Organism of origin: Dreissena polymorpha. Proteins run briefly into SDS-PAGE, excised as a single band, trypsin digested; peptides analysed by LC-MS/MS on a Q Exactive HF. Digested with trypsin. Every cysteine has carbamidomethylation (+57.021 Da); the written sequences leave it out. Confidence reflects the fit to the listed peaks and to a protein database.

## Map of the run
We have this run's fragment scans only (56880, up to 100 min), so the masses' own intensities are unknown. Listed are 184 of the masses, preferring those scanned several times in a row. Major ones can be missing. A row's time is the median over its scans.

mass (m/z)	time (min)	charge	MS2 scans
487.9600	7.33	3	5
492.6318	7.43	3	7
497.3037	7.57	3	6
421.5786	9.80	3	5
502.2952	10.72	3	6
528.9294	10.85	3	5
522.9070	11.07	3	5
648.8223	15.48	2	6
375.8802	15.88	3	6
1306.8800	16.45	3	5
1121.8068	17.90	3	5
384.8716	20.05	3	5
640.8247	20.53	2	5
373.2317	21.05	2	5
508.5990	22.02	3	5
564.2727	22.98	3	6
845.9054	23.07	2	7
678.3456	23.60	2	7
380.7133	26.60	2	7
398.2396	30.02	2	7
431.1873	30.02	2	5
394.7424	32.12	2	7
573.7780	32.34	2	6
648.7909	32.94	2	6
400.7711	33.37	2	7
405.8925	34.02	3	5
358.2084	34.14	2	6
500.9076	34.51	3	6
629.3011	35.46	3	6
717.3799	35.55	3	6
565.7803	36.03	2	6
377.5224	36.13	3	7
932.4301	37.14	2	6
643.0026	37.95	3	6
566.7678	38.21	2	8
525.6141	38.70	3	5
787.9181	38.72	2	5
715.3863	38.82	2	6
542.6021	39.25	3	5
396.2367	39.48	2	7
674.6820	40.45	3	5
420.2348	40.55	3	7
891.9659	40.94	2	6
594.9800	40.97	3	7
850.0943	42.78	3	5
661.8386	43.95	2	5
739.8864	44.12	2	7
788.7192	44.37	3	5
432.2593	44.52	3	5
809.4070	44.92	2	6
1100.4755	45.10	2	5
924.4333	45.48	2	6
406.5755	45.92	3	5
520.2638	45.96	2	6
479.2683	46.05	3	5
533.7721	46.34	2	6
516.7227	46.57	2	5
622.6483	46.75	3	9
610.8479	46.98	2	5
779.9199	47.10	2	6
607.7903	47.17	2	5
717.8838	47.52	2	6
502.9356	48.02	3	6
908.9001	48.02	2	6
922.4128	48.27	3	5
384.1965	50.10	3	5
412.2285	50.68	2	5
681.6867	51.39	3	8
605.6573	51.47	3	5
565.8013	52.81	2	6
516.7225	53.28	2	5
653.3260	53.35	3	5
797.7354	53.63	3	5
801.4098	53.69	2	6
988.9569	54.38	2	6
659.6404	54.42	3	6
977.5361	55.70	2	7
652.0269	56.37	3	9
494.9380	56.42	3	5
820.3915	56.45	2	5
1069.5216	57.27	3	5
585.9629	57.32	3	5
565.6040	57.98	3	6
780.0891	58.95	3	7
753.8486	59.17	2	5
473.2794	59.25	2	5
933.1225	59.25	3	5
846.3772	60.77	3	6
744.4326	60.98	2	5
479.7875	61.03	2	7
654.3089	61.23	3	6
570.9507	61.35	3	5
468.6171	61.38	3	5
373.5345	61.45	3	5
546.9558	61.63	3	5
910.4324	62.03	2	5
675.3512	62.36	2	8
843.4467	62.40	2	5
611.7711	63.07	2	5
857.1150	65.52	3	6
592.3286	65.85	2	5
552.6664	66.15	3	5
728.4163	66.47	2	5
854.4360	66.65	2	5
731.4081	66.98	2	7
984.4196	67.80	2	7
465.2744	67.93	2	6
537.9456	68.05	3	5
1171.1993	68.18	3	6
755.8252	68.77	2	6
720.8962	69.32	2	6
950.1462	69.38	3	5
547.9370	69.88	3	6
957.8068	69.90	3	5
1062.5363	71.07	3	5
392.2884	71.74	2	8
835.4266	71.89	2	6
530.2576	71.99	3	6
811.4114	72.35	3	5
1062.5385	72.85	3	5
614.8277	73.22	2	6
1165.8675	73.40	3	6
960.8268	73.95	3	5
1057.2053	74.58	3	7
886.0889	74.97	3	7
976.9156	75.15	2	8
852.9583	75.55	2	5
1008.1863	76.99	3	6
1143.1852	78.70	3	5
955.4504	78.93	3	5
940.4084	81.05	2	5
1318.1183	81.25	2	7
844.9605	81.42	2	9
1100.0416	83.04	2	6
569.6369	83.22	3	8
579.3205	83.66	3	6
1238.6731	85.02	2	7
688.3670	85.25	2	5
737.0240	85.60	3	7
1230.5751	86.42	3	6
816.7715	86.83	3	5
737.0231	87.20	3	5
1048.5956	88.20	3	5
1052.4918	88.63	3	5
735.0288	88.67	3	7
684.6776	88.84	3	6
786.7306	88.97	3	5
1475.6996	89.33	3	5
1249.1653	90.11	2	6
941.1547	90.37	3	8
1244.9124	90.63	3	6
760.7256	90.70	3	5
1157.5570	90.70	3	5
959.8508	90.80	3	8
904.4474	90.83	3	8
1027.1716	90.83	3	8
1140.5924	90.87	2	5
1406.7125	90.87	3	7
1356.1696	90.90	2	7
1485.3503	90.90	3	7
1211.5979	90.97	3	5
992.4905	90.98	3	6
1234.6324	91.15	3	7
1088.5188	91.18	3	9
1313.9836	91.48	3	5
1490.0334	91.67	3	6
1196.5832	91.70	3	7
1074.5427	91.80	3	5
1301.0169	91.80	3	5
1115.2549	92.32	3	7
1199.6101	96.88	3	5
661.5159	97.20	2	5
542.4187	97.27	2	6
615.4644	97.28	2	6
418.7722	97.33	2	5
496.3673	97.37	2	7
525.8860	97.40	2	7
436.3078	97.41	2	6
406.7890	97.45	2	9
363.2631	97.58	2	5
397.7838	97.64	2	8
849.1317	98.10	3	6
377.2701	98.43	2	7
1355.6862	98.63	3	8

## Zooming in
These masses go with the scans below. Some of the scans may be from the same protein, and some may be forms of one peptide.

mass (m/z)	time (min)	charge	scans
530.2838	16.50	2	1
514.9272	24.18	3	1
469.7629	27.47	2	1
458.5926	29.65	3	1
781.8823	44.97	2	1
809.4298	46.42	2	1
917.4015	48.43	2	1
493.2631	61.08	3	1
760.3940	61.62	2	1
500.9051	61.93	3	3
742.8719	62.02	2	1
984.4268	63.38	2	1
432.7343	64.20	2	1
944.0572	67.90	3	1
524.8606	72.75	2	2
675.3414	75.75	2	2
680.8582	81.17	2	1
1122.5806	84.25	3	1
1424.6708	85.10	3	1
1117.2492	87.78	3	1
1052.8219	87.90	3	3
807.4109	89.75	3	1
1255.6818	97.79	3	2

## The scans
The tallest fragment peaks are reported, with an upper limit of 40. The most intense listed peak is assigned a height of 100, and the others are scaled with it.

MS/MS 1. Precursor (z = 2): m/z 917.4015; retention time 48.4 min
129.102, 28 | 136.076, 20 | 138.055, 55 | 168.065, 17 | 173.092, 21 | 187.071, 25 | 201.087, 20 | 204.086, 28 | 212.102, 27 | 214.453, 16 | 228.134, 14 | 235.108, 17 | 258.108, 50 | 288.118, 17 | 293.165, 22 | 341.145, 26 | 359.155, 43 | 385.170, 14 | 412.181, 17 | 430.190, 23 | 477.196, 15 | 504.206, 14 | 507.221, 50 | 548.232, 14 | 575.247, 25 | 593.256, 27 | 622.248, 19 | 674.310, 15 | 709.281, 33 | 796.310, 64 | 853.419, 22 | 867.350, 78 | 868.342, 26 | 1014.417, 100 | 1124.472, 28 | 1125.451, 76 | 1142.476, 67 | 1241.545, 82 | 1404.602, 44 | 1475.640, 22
Putative peptide: ATGEAYVQFASSDCAEK (secure, 99%)
From: RRM domain-containing protein (DPMN_181870, A0A9D4I4T8)
Interpreted peaks: y1-H2O at 129.102, Y immonium at 136.076, b2 at 173.092, int. GE at 187.071, int. EA at 201.087, b3-H2O at 212.102, int. VQ at 228.134, int. AY at 235.108, int. GEA at 258.108, int. TGE at 288.118, b4-H2O at 341.145, b4 at 359.155, b5-H2O at 412.181, b5 at 430.190, y4 at 507.221, b6-H2O at 575.247, b6 at 593.256, y5 at 622.248, b7-H2O at 674.310, y6 at 709.281, y7 at 796.310, y8 at 867.350, y9 at 1014.417, y10-H2O at 1124.472, y10-NH3 at 1125.451, y10 at 1142.476, y11 at 1241.545, y12 at 1404.602, y13 at 1475.640

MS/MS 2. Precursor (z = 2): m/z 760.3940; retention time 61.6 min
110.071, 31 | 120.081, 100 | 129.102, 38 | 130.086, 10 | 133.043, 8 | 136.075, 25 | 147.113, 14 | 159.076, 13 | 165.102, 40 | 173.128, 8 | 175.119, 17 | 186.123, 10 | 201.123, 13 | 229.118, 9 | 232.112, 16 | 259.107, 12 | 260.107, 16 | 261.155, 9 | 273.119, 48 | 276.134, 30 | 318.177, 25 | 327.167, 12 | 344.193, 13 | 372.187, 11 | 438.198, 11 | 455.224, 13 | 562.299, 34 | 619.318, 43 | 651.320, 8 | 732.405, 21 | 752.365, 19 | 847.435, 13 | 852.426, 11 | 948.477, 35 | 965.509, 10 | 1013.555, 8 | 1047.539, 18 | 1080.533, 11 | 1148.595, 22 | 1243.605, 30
Putative peptide: unassigned

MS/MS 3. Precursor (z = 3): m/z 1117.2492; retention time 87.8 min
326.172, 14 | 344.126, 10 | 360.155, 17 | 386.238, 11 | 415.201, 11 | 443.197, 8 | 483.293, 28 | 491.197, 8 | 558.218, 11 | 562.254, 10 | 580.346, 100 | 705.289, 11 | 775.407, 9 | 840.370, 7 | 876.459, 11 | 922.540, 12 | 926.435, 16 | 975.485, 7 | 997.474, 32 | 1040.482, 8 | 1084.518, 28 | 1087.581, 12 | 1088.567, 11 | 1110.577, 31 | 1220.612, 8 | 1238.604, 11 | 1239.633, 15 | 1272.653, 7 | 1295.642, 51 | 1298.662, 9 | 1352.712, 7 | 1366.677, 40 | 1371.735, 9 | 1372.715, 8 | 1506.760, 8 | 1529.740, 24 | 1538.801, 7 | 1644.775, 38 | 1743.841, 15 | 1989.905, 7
Putative peptide: AQPDLLHTPDLAFFKDWLEGMGATLPPPAAK with an M+2 precursor (probable, 90%)
From: Hsp70-interacting protein N-terminal domain-containing protein (DPMN_115485, A0A9D4QTE1)
Interpreted peaks: int. PDL at 326.172, y4 at 386.238, y5 at 483.293, y6 at 580.346, b7 at 775.407, b8 at 876.459, y10 at 922.540, y12 at 1110.577, y13 at 1239.633, b12 at 1272.653, y14 at 1352.712, y15 at 1538.801

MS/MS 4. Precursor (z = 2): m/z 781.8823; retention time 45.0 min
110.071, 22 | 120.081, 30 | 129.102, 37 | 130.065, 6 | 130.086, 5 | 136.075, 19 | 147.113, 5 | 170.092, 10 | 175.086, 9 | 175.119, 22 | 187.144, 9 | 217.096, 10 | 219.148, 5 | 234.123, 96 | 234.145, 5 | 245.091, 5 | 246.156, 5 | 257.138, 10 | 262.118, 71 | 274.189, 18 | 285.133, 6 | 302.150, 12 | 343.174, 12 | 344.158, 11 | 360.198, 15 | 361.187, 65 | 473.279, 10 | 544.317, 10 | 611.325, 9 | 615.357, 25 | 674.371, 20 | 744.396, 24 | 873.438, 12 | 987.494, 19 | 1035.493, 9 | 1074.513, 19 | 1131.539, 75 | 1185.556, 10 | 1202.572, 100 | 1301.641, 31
Putative peptide: NFVAGSNEEAALNAR (secure, 99%)
From: Uncharacterized protein (DPMN_111476, A0A9D4KDX7)
Interpreted peaks: F immonium at 120.081, y1 at 175.119, a2 at 234.123, b2-NH3 at 245.091, y2 at 246.156, b2 at 262.118, b3-H2O at 343.174, b3-NH3 at 344.158, y3 at 360.198, b3 at 361.187, y4 at 473.279, y5 at 544.317, y6 at 615.357, y7 at 744.396, y8 at 873.438, y9 at 987.494, y10 at 1074.513, y11 at 1131.539, b12-H2O at 1185.556, y12 at 1202.572, y13 at 1301.641

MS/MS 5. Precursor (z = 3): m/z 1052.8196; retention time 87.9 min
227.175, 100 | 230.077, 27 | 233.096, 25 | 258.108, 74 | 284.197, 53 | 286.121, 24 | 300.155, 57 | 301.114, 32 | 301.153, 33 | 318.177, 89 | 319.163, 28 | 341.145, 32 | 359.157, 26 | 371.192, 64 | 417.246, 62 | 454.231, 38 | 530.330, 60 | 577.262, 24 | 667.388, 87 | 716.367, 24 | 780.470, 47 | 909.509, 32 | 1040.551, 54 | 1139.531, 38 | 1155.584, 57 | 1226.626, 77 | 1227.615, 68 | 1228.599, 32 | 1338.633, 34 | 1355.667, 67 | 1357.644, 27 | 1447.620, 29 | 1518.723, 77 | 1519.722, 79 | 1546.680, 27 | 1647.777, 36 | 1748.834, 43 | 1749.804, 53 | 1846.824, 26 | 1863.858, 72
Putative peptide: ILGEATMYADN[Deamidated]IDTEYEADMELHLVNGK (favoured, 70%); alternatively ILGEATMYADNIDTEYEADMELHLVNGK with an M+1 precursor (outside chance, 15%)
Either deamidation, or the instrument picked a heavier isotope.
From: Jacalin-type lectin domain-containing protein (DPMN_032081, A0A9D4M163)
Interpreted peaks (first sequence): b2 at 227.175, int. TM at 233.096, int. GEA at 258.108, b3 at 284.197, int. LGE at 300.155, y3-NH3 at 301.153, y3 at 318.177, int. GEAT at 359.157, int. LGEA at 371.192, y4 at 417.246, y5 at 530.330, y6 at 667.388, b7 at 716.367, y7 at 780.470, y8 at 909.509, y9 at 1040.551, y20(2+) at 1139.531, y10 at 1155.584, y11 at 1226.626, y12-NH3 at 1338.633, y12 at 1355.667, y13 at 1518.723, y13 isotope at 1519.722, y14 at 1647.777, y15 at 1748.834, y16-NH3 at 1846.824, y16 at 1863.858

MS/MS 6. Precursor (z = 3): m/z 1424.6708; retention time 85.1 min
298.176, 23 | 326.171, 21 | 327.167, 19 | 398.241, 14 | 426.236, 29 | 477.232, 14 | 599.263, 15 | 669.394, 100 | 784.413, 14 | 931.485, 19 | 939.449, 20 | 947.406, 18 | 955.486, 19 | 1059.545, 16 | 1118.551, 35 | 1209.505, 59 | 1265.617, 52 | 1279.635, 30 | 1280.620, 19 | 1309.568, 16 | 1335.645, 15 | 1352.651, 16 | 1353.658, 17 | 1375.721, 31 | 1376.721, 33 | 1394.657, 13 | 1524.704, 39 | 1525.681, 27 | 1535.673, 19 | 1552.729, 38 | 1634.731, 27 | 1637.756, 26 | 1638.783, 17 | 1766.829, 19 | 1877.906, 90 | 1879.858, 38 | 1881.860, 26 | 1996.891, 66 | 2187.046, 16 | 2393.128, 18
Putative peptide: LAYEIIDHYFSGDLEDDPSLVPEVGTDGYQFDPSAAVPK with an M+2 precursor (probable, 90%)
From: Importin subunit alpha (DPMN_134767, A0A9D4FXX3)
Interpreted peaks: int. PSL at 298.176, int. VPE at 326.171, int. PSAA at 327.167, int. PSAAV at 426.236, b4 at 477.232, int. PEVGTD at 599.263, y7 at 669.394, y8 at 784.413, y9 at 931.485, y18(2+) at 939.449, b8 at 955.486, y10 at 1059.545, b9 at 1118.551, b10 at 1265.617, y12 at 1279.635, b11 at 1352.651, b11 isotope at 1353.658, y13 at 1394.657, b13 at 1524.704, y15 at 1552.729, b15 at 1766.829, y18 at 1877.906, b16 at 1881.860, b17 at 1996.891, b21 at 2393.128

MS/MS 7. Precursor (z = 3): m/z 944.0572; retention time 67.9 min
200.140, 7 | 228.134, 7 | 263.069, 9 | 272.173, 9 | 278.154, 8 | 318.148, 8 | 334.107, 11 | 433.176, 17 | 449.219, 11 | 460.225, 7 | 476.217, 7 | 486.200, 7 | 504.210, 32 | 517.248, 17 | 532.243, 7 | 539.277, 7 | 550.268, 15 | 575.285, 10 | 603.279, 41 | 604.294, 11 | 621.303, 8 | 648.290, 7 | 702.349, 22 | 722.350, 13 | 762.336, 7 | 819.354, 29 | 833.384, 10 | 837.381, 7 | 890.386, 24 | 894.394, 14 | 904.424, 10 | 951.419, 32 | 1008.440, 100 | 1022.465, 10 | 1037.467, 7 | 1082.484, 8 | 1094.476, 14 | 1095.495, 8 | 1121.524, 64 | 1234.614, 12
Putative peptide: NLKGFYEDDYEDDMGFAGNMGGGGGGR with an M+1 precursor (probable, 90%)
From: RRM domain-containing protein (DPMN_181870, A0A9D4I4T8)
Interpreted peaks: a2 at 200.140, b2 at 228.134, y6 at 460.225, y7 at 517.248, y8 at 648.290, y9 at 762.336, y10 at 819.354, y11 at 890.386, y12 at 1037.467, b9 at 1082.484, y13 at 1094.476

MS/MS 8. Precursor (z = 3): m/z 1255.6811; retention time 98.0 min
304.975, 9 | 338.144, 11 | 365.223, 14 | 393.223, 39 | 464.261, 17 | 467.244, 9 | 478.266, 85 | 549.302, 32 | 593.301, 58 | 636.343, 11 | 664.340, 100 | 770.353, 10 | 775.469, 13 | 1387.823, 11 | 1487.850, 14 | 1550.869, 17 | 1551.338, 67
Putative peptide: unassigned

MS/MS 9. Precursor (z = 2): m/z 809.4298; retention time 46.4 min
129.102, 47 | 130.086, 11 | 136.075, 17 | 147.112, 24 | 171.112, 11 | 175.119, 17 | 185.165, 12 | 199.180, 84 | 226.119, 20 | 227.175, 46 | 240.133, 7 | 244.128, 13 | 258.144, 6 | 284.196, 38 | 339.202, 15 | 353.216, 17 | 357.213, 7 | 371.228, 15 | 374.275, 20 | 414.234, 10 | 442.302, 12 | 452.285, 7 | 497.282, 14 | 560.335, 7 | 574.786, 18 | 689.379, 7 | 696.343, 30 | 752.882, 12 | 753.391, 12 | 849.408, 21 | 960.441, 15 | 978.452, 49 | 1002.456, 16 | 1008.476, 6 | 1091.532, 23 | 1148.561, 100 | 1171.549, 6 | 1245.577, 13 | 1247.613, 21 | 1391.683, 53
Putative peptide: ILGSVGIECEADKVK (secure, 99%)
From: Large ribosomal subunit protein P2 (DPMN_033989, A0A9D4M6P6)
Interpreted peaks: y1-H2O at 129.102, y1-NH3 at 130.086, y1 at 147.112, int. LG at 171.112, a2 at 199.180, b2 at 227.175, int. LGS-H2O at 240.133, int. DK at 244.128, int. LGS at 258.144, b3 at 284.196, b4-H2O at 353.216, int. LGSV at 357.213, b4 at 371.228, y3 at 374.275, int. ADKV at 414.234, b5-H2O at 452.285, y5 at 560.335, y10(2+) at 574.786, y6 at 689.379, y13(2+) at 696.343, y14(2+) at 752.882, y7 at 849.408, y8-H2O at 960.441, y8 at 978.452, y9 at 1091.532, y10 at 1148.561, y11 at 1247.613, y13 at 1391.683

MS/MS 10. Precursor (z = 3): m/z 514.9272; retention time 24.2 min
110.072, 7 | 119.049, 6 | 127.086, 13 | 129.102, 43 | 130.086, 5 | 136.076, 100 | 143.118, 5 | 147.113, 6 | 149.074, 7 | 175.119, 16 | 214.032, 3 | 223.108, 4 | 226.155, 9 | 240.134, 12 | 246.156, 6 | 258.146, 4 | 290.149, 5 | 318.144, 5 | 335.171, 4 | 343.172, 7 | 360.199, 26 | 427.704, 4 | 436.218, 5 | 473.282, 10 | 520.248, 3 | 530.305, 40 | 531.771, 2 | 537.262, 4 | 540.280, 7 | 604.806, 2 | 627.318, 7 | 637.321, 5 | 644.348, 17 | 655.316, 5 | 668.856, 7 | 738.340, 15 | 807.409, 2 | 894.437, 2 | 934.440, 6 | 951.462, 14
Putative peptide: YK[Carbamyl]EKGSYNGLNAR (uncertain, 45%); alternatively [Carbamyl]-YKEKGSYNGLNAR (uncertain, 40%)
Same sequence; the site is what is uncertain.
From: Jacalin-type lectin domain-containing protein (DPMN_032081, A0A9D4M163)
Interpreted peaks (first sequence): Y immonium at 136.076, y1 at 175.119, int. EK-H2O at 240.134, y2 at 246.156, int. EK at 258.146, b2-NH3 at 318.144, b2 at 335.171, y3-NH3 at 343.172, y3 at 360.199, a3 at 436.218, y4 at 473.282, y5 at 530.305, y10-NH3(2+) at 531.771, y10(2+) at 540.280, y11(2+) at 604.806, y6-NH3 at 627.318, y6 at 644.348, y7 at 807.409, y8 at 894.437, y9-NH3 at 934.440, y9 at 951.462

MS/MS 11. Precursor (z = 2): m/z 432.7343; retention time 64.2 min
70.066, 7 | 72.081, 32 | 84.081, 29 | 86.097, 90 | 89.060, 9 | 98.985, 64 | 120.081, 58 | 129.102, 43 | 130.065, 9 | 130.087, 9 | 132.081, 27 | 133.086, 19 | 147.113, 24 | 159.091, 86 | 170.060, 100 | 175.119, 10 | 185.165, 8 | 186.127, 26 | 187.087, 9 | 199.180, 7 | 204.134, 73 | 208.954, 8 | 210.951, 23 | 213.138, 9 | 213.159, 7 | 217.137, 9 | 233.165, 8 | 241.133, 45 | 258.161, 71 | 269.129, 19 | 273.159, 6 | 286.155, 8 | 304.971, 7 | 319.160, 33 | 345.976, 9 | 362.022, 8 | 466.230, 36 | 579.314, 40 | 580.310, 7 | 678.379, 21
Putative peptide: WVIFDGK (secure, 99%)
From: Uncharacterized protein (DPMN_111476, A0A9D4KDX7)
Interpreted peaks: V immonium at 72.081, K-NH3 immonium at 84.081, L/I immonium at 86.097, F immonium at 120.081, y1-H2O at 129.102, y1-NH3 at 130.087, y1 at 147.113, W immonium at 159.091, int. VI-CO at 185.165, y2 at 204.134, int. VI at 213.159, a2 at 258.161, b2 at 286.155, y3 at 319.160, y4 at 466.230, y5 at 579.314, y6 at 678.379

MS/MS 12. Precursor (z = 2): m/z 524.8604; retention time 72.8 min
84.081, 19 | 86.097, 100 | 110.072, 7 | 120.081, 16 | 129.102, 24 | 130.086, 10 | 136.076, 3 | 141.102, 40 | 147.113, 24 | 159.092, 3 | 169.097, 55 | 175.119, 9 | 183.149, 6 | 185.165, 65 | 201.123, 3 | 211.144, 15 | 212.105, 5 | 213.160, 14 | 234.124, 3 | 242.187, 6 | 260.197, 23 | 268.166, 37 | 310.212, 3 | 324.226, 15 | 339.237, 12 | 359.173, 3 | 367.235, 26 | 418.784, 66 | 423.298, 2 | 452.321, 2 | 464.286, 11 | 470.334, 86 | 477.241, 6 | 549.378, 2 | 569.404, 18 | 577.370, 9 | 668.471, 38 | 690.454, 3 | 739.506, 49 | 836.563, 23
Putative peptide: VLPAVVPILK (secure, 99%)
From: Importin subunit alpha (DPMN_018212, A0A9D4NGR0)
Interpreted peaks: K-NH3 immonium at 84.081, L/I immonium at 86.097, y1-H2O at 129.102, y1-NH3 at 130.086, int. PA-CO at 141.102, y1 at 147.113, int. PA at 169.097, int. LP-CO at 183.149, a2 at 185.165, int. LP at 211.144, b2 at 213.160, y2-H2O at 242.187, y2 at 260.197, int. PAV at 268.166, b3 at 310.212, int. PIL at 324.226, int. PAVV at 367.235, y8(2+) at 418.784, int. VPIL at 423.298, y4-H2O at 452.321, int. PAVVP at 464.286, y4 at 470.334, y5 at 569.404, int. PAVVPI at 577.370, y6 at 668.471, y7 at 739.506, y8 at 836.563

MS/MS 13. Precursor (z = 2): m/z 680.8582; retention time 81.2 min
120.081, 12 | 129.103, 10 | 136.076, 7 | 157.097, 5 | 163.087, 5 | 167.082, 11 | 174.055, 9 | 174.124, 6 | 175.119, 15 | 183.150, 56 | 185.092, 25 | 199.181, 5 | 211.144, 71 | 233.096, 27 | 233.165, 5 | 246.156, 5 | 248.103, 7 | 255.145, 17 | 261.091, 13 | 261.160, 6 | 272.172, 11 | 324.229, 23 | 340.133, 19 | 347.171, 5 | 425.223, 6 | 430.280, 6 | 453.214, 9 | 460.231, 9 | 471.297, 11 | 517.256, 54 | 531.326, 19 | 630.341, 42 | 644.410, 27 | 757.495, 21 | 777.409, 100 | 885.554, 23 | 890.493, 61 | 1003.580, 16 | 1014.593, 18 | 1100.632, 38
Putative peptide: EMPLIFIGGMPR (secure, 99%)
From: Protein-tyrosine sulfotransferase (DPMN_011252, A0A9D4S020)
Interpreted peaks: F immonium at 120.081, y1 at 175.119, int. PL-CO at 183.150, int. PL at 211.144, a2 at 233.096, int. IF-CO at 233.165, y2-NH3 at 255.145, b2 at 261.091, int. IF at 261.160, y2 at 272.172, int. PLI at 324.229, b3-H2O at 340.133, b4-H2O at 453.214, y4 at 460.231, int. PLIF at 471.297, y5 at 517.256, y6 at 630.341, y7 at 777.409, y8 at 890.493, y9 at 1003.580, y10 at 1100.632

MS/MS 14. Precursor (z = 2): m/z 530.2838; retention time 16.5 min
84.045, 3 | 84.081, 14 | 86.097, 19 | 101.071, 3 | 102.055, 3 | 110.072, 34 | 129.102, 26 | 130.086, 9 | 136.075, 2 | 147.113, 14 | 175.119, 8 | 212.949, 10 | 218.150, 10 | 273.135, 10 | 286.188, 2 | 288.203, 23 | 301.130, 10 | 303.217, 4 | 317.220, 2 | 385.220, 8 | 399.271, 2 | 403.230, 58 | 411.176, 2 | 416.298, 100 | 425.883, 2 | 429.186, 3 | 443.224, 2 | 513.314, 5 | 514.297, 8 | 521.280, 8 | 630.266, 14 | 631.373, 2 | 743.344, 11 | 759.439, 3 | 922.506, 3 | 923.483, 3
Putative peptide: HYQSNIVAK (secure, 99%)
From: LIM zinc-binding domain-containing protein (DPMN_147366, A0A9D4F9R5)
Interpreted peaks: Q-NH3 immonium at 84.045, K-NH3 immonium at 84.081, L/I immonium at 86.097, Q immonium at 101.071, H immonium at 110.072, y1-H2O at 129.102, y1-NH3 at 130.086, Y immonium at 136.075, y1 at 147.113, y2 at 218.150, a2 at 273.135, b2 at 301.130, y3 at 317.220, b3-H2O at 411.176, b3 at 429.186, int. QSNI at 443.224, parent-H2O(2+) at 521.280, b5 at 630.266, y6 at 631.373, b6 at 743.344, y7 at 759.439, y8 at 922.506

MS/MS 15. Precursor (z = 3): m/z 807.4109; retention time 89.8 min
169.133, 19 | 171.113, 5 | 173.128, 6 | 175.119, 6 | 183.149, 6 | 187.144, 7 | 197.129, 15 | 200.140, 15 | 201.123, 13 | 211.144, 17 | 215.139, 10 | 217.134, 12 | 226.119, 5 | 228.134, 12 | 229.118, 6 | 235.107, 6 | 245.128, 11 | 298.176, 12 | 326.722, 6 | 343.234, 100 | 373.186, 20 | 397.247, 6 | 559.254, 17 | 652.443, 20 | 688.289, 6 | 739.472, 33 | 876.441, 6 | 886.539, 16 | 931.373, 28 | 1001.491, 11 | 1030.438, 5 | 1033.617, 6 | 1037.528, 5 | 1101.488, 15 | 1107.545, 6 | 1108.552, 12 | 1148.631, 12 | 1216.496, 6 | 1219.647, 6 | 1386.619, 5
Putative peptide: GLPFQADEQDVADFFSPLVPVK with an M+1 precursor (probable, 90%)
From: RRM domain-containing protein (DPMN_181870, A0A9D4I4T8)
Interpreted peaks: int. VP-CO at 169.133, b2 at 171.113, int. LP-CO at 183.149, int. VP at 197.129, int. LP at 211.144, int. PF-CO at 217.134, int. FS at 235.107, int. PF at 245.128, int. SPL at 298.176, y6(2+) at 326.722, y3 at 343.234, int. PFQ at 373.186, int. SPLV at 397.247, int. PFQAD at 559.254, y6 at 652.443, int. PFQADE at 688.289, y7 at 739.472, y8 at 886.539, y9 at 1033.617, b10 at 1101.488, y10 at 1148.631, b13 at 1386.619

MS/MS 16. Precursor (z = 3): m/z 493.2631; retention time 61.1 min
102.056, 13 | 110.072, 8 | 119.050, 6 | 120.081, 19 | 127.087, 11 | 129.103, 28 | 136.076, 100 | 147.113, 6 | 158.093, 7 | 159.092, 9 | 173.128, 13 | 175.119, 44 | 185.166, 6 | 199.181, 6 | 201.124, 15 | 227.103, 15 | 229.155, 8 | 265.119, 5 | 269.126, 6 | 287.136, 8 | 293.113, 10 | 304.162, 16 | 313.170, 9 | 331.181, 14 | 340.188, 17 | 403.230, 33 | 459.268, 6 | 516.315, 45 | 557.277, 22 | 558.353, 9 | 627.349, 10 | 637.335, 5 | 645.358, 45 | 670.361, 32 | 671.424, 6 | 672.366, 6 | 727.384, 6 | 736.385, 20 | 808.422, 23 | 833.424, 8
Putative peptide: KAMPELYELVER (secure, 99%)
From: alpha-L-fucosidase (DPMN_150076, A0A9D4J5Y6)
Interpreted peaks: E immonium at 102.056, Y immonium at 136.076, y1-NH3 at 158.093, y1 at 175.119, int. PE at 227.103, int. YE-CO at 265.119, y2-NH3 at 287.136, int. YE at 293.113, y2 at 304.162, b3-H2O at 313.170, b3 at 331.181, int. PEL at 340.188, y3 at 403.230, y4 at 516.315, b5 at 557.277, y5-H2O at 627.349, y5 at 645.358, b6 at 670.361, y6 at 808.422, b7 at 833.424

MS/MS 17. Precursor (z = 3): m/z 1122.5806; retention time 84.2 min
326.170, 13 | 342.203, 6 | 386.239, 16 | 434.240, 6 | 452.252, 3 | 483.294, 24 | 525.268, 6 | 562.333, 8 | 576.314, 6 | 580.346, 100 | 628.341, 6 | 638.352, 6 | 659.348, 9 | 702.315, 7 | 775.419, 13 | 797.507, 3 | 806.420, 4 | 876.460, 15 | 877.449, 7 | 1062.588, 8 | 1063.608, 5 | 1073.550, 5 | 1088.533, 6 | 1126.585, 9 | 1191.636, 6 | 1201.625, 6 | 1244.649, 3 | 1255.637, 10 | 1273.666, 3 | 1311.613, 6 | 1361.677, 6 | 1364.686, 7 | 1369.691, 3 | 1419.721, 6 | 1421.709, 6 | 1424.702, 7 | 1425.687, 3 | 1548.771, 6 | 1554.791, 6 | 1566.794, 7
Putative peptide: AQPDLLHTPDLAFFKDWLEGM[Oxidation]GATLPPPAAK with an M+2 precursor (probable, 90%)
From: Hsp70-interacting protein N-terminal domain-containing protein (DPMN_115485, A0A9D4QTE1)
Interpreted peaks: int. PDL at 326.170, int. DLL at 342.203, y4 at 386.239, int. PPPAA at 434.240, y5 at 483.294, b5 at 525.268, int. PDLLH at 576.314, y6 at 580.346, b6 at 638.352, b7 at 775.419, b8 at 876.460, y20-NH3(2+) at 1073.550, b10 at 1088.533, y12 at 1126.585, y13-CH4SO at 1191.636, b11 at 1201.625, y23(2+) at 1244.649, y13 at 1255.637, b13 at 1419.721, b14-H2O at 1548.771, y15 at 1554.791, b14 at 1566.794

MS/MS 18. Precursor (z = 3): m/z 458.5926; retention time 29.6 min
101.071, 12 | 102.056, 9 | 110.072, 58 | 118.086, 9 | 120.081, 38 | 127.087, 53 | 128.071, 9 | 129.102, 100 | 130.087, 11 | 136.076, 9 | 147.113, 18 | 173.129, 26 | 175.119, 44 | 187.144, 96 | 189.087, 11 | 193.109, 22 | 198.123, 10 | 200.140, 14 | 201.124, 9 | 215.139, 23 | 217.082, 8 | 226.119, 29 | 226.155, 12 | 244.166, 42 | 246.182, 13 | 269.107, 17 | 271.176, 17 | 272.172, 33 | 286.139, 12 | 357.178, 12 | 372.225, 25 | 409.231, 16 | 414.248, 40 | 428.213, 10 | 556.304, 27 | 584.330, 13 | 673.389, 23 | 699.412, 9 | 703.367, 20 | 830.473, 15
Putative peptide: TLLSEGSSVKPQK (probable, 90%)
From: Protein kinase domain-containing protein (DPMN_063150, A0A9D4CB32)
Interpreted peaks: Q immonium at 101.071, E immonium at 102.056, y1-H2O at 129.102, y1-NH3 at 130.087, y1 at 147.113, a2 at 187.144, b2 at 215.139, y3 at 372.225, y8 at 830.473

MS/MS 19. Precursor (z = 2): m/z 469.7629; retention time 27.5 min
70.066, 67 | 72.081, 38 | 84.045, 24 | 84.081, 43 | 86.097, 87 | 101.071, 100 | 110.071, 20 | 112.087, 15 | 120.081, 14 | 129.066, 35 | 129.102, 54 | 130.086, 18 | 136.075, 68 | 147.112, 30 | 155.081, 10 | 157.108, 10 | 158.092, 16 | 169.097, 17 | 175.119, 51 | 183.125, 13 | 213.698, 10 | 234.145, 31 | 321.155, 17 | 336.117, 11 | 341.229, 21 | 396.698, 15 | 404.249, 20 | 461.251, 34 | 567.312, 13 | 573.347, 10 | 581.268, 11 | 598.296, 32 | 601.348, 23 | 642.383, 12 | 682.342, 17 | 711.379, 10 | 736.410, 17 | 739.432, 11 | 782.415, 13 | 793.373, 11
Putative peptide: RAIPYYR (secure, 99%)
From: Protein-tyrosine sulfotransferase (DPMN_011252, A0A9D4S020)
Interpreted peaks: P immonium at 70.066, L/I immonium at 86.097, R-NH3 immonium at 112.087, Y immonium at 136.075, y1-H2O at 157.108, y1-NH3 at 158.092, y1 at 175.119, y2-NH3 at 321.155, b3 at 341.229, parent-NH3(2+) at 461.251, a5 at 573.347, y4-NH3 at 581.268, y4 at 598.296, b5 at 601.348, y5 at 711.379, y6 at 782.415

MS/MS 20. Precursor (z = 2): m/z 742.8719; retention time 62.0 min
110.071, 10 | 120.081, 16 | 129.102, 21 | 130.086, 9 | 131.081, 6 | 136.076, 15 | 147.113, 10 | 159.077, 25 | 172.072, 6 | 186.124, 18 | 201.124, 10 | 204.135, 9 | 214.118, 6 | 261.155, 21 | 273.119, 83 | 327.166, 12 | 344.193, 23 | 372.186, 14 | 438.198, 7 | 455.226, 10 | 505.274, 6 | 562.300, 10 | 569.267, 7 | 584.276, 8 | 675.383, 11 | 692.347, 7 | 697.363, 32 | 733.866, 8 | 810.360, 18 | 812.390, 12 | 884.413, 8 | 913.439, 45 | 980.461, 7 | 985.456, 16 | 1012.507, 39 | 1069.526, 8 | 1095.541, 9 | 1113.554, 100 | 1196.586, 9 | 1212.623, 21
Putative peptide: TGNVTVTDLGPFGGK + a sodium ion in place of a proton (+21.982 Da) (site open) (probable, 90%)
From: Jacalin-type lectin domain-containing protein (DPMN_032081, A0A9D4M163)
Interpreted peaks: F immonium at 120.081, y1-H2O at 129.102, y1-NH3 at 130.086, a2 at 131.081, y1 at 147.113, b2 at 159.077, int. GN at 172.072, y2-H2O at 186.124, int. VT at 201.124, y2 at 204.135, int. NV at 214.118, y3 at 261.155, b3 at 273.119, a4 at 344.193, b4 at 372.186, b5-H2O at 455.226, y5 at 505.274, y6 at 562.300, y7 at 675.383, y14(2+) at 692.347, parent-H2O(2+) at 733.866, b8 at 810.360, y8 at 812.390, y9 at 913.439, b10 at 980.461, y10 at 1012.507, y11-H2O at 1095.541, y11 at 1113.554, y12 at 1212.623

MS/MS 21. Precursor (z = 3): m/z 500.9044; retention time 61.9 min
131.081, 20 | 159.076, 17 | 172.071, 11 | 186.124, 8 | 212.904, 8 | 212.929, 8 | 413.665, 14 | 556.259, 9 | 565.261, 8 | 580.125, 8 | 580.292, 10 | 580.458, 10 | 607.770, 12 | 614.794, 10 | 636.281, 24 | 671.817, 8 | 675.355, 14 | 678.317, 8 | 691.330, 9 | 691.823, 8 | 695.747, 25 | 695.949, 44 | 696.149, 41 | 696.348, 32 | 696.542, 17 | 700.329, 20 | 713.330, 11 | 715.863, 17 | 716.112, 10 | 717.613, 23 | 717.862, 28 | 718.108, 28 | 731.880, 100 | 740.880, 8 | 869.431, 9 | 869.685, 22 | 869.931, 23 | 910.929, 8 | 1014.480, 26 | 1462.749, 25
Putative peptide: TGNVTVTDLGPFGGK plus a calcium ion in place of two protons (+37.947 Da), site not determined (uncertain, 40%)
From: Jacalin-type lectin domain-containing protein (DPMN_032081, A0A9D4M163), if the peptide is right
Interpreted peaks: y3(2+) at 131.081, b2 at 159.076, y2-H2O at 186.124, y11-H2O(2+) at 556.259, y11(2+) at 565.261, y12(2+) at 614.794, y13(2+) at 671.817, y14-H2O(2+) at 691.330, y14-NH3(2+) at 691.823, y14(2+) at 700.329

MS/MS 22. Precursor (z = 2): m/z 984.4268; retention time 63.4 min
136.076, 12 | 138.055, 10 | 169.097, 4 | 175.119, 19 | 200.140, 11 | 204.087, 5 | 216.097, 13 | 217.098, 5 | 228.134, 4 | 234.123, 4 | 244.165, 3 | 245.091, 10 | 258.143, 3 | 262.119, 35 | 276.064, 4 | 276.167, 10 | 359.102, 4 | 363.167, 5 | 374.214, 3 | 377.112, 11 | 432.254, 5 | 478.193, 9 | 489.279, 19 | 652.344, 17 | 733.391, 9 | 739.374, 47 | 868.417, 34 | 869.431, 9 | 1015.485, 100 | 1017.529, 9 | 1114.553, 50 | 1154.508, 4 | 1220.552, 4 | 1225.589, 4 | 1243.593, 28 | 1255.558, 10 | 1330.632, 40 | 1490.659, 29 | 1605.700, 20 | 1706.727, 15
Putative peptide: FNTDCSEVFESYGGVTR (secure, 99%)
From: Importin subunit alpha (DPMN_018212, A0A9D4NGR0)
Interpreted peaks: Y immonium at 136.076, y1 at 175.119, int. NT at 216.097, a2 at 234.123, b2-NH3 at 245.091, int. GVT at 258.143, b2 at 262.119, int. DC at 276.064, y2 at 276.167, int. TDC-H2O at 359.102, b3 at 363.167, int. TDC at 377.112, y4 at 432.254, b4 at 478.193, y5 at 489.279, y6 at 652.344, y7 at 739.374, y8 at 868.417, y9 at 1015.485, y10 at 1114.553, y11-H2O at 1225.589, y11 at 1243.593, y12 at 1330.632, y13 at 1490.659, y14 at 1605.700, y15 at 1706.727

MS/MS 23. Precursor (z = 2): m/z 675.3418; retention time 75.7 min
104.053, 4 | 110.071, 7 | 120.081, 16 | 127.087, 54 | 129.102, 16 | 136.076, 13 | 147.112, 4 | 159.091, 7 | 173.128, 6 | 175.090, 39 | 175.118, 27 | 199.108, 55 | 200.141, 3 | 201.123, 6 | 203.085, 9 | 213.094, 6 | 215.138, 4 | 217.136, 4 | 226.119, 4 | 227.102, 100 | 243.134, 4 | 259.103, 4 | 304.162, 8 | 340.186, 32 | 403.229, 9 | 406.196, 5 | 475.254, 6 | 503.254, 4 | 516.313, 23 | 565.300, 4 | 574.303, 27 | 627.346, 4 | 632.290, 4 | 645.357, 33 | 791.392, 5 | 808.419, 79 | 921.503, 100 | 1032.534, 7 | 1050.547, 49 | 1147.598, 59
Compared with scan 16, this peptide measures about 128.10 Da lighter. Recurring here: that scan's y1, y2, y3, y4, y5 and y6. Moved by the same mass: that scan's b3 to 203.085 (b2 here).
Putative peptide: AMPELYELVER (secure, 99%)
From: alpha-L-fucosidase (DPMN_150076, A0A9D4J5Y6)
Interpreted peaks: M immonium at 104.053, Y immonium at 136.076, a2 at 175.090, y1 at 175.118, int. PE-CO at 199.108, b2 at 203.085, int. EL-CO at 215.138, int. PE at 227.102, int. EL at 243.134, y2 at 304.162, int. PEL at 340.186, y3 at 403.229, int. ELY at 406.196, y4 at 516.313, y9-H2O(2+) at 565.300, y9(2+) at 574.303, y5-H2O at 627.346, int. PELYE at 632.290, y5 at 645.357, y6-NH3 at 791.392, y6 at 808.419, y7 at 921.503, y8-H2O at 1032.534, y8 at 1050.547, y9 at 1147.598

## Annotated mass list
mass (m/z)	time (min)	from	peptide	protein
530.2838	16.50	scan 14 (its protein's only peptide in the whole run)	HYQSNIVAK	LIM zinc-binding domain-containing protein (A0A9D4F9R5) (rests on one peptide)
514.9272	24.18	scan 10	YK[Carbamyl]EKGSYNGLNAR (site uncertain)	Jacalin-type lectin domain-containing protein (A0A9D4M163)
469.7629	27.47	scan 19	RAIPYYR	Protein-tyrosine sulfotransferase (A0A9D4S020)
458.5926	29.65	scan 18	TLLSEGSSVKPQK	Protein kinase domain-containing protein (A0A9D4CB32)
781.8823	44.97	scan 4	NFVAGSNEEAALNAR	Uncharacterized protein (A0A9D4KDX7)
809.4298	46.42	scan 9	ILGSVGIECEADKVK	Large ribosomal subunit protein P2 (A0A9D4M6P6)
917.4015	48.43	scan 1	ATGEAYVQFASSDCAEK	RRM domain-containing protein (A0A9D4I4T8)
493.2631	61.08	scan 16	KAMPELYELVER	alpha-L-fucosidase (A0A9D4J5Y6)
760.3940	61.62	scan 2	unassigned	-
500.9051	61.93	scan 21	TGNVTVTDLGPFGGK, carrying a calcium ion in place of two protons (+37.947 Da) at an undetermined site (only a guess)	Jacalin-type lectin domain-containing protein (A0A9D4M163), if the peptide is right
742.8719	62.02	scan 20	TGNVTVTDLGPFGGK and a sodium ion in place of a proton (+21.982 Da), position not fixed by the fragments	Jacalin-type lectin domain-containing protein (A0A9D4M163)
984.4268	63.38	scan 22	FNTDCSEVFESYGGVTR	Importin subunit alpha (A0A9D4NGR0)
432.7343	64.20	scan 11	WVIFDGK	Uncharacterized protein (A0A9D4KDX7)
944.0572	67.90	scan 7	NLKGFYEDDYEDDMGFAGNMGGGGGGR with an M+1 precursor	RRM domain-containing protein (A0A9D4I4T8)
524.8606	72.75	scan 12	VLPAVVPILK	Importin subunit alpha (A0A9D4NGR0)
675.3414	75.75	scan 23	AMPELYELVER	alpha-L-fucosidase (A0A9D4J5Y6)
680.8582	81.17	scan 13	EMPLIFIGGMPR	Protein-tyrosine sulfotransferase (A0A9D4S020)
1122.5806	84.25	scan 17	AQPDLLHTPDLAFFKDWLEGM[Oxidation]GATLPPPAAK with an M+2 precursor	Hsp70-interacting protein N-terminal domain-containing protein (A0A9D4QTE1)
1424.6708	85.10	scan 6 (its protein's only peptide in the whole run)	LAYEIIDHYFSGDLEDDPSLVPEVGTDGYQFDPSAAVPK with an M+2 precursor	Importin subunit alpha (A0A9D4FXX3) (rests on one peptide)
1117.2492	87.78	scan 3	AQPDLLHTPDLAFFKDWLEGMGATLPPPAAK with an M+2 precursor	Hsp70-interacting protein N-terminal domain-containing protein (A0A9D4QTE1)
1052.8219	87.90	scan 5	ILGEATMYADN[Deamidated]IDTEYEADMELHLVNGK (uncertain)	Jacalin-type lectin domain-containing protein (A0A9D4M163)
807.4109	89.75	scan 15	GLPFQADEQDVADFFSPLVPVK with an M+1 precursor	RRM domain-containing protein (A0A9D4I4T8)
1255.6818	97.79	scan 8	unassigned	-

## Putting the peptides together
- Scans 1, 7 and 15: 3 peptides of RRM domain-containing protein (DPMN_181870, A0A9D4I4T8). These scans cover residues 34-50, 125-151 and 217-238 of its 358 residues.
- Scans 4 and 11: 2 peptides of Uncharacterized protein (DPMN_111476, A0A9D4KDX7). These scans cover residues 41-47 and 454-468 of its 856 residues.
- Scans 5, 10 and 20: 3 peptides of Jacalin-type lectin domain-containing protein (DPMN_032081, A0A9D4M163). These scans cover residues 307-334 and 338-365 of its 365 residues. Scan 21 may belong here too.
- Scans 12 and 22: 2 peptides of Importin subunit alpha (DPMN_018212, A0A9D4NGR0). These scans cover residues 402-411 and 431-447 of its 480 residues.
- Scans 13 and 19: 2 peptides of Protein-tyrosine sulfotransferase (DPMN_011252, A0A9D4S020). These scans cover residues 60-78 of its 392 residues.
- Scans 16 and 23: 2 peptides of alpha-L-fucosidase (DPMN_150076, A0A9D4J5Y6). These scans cover residues 181-192 of its 454 residues.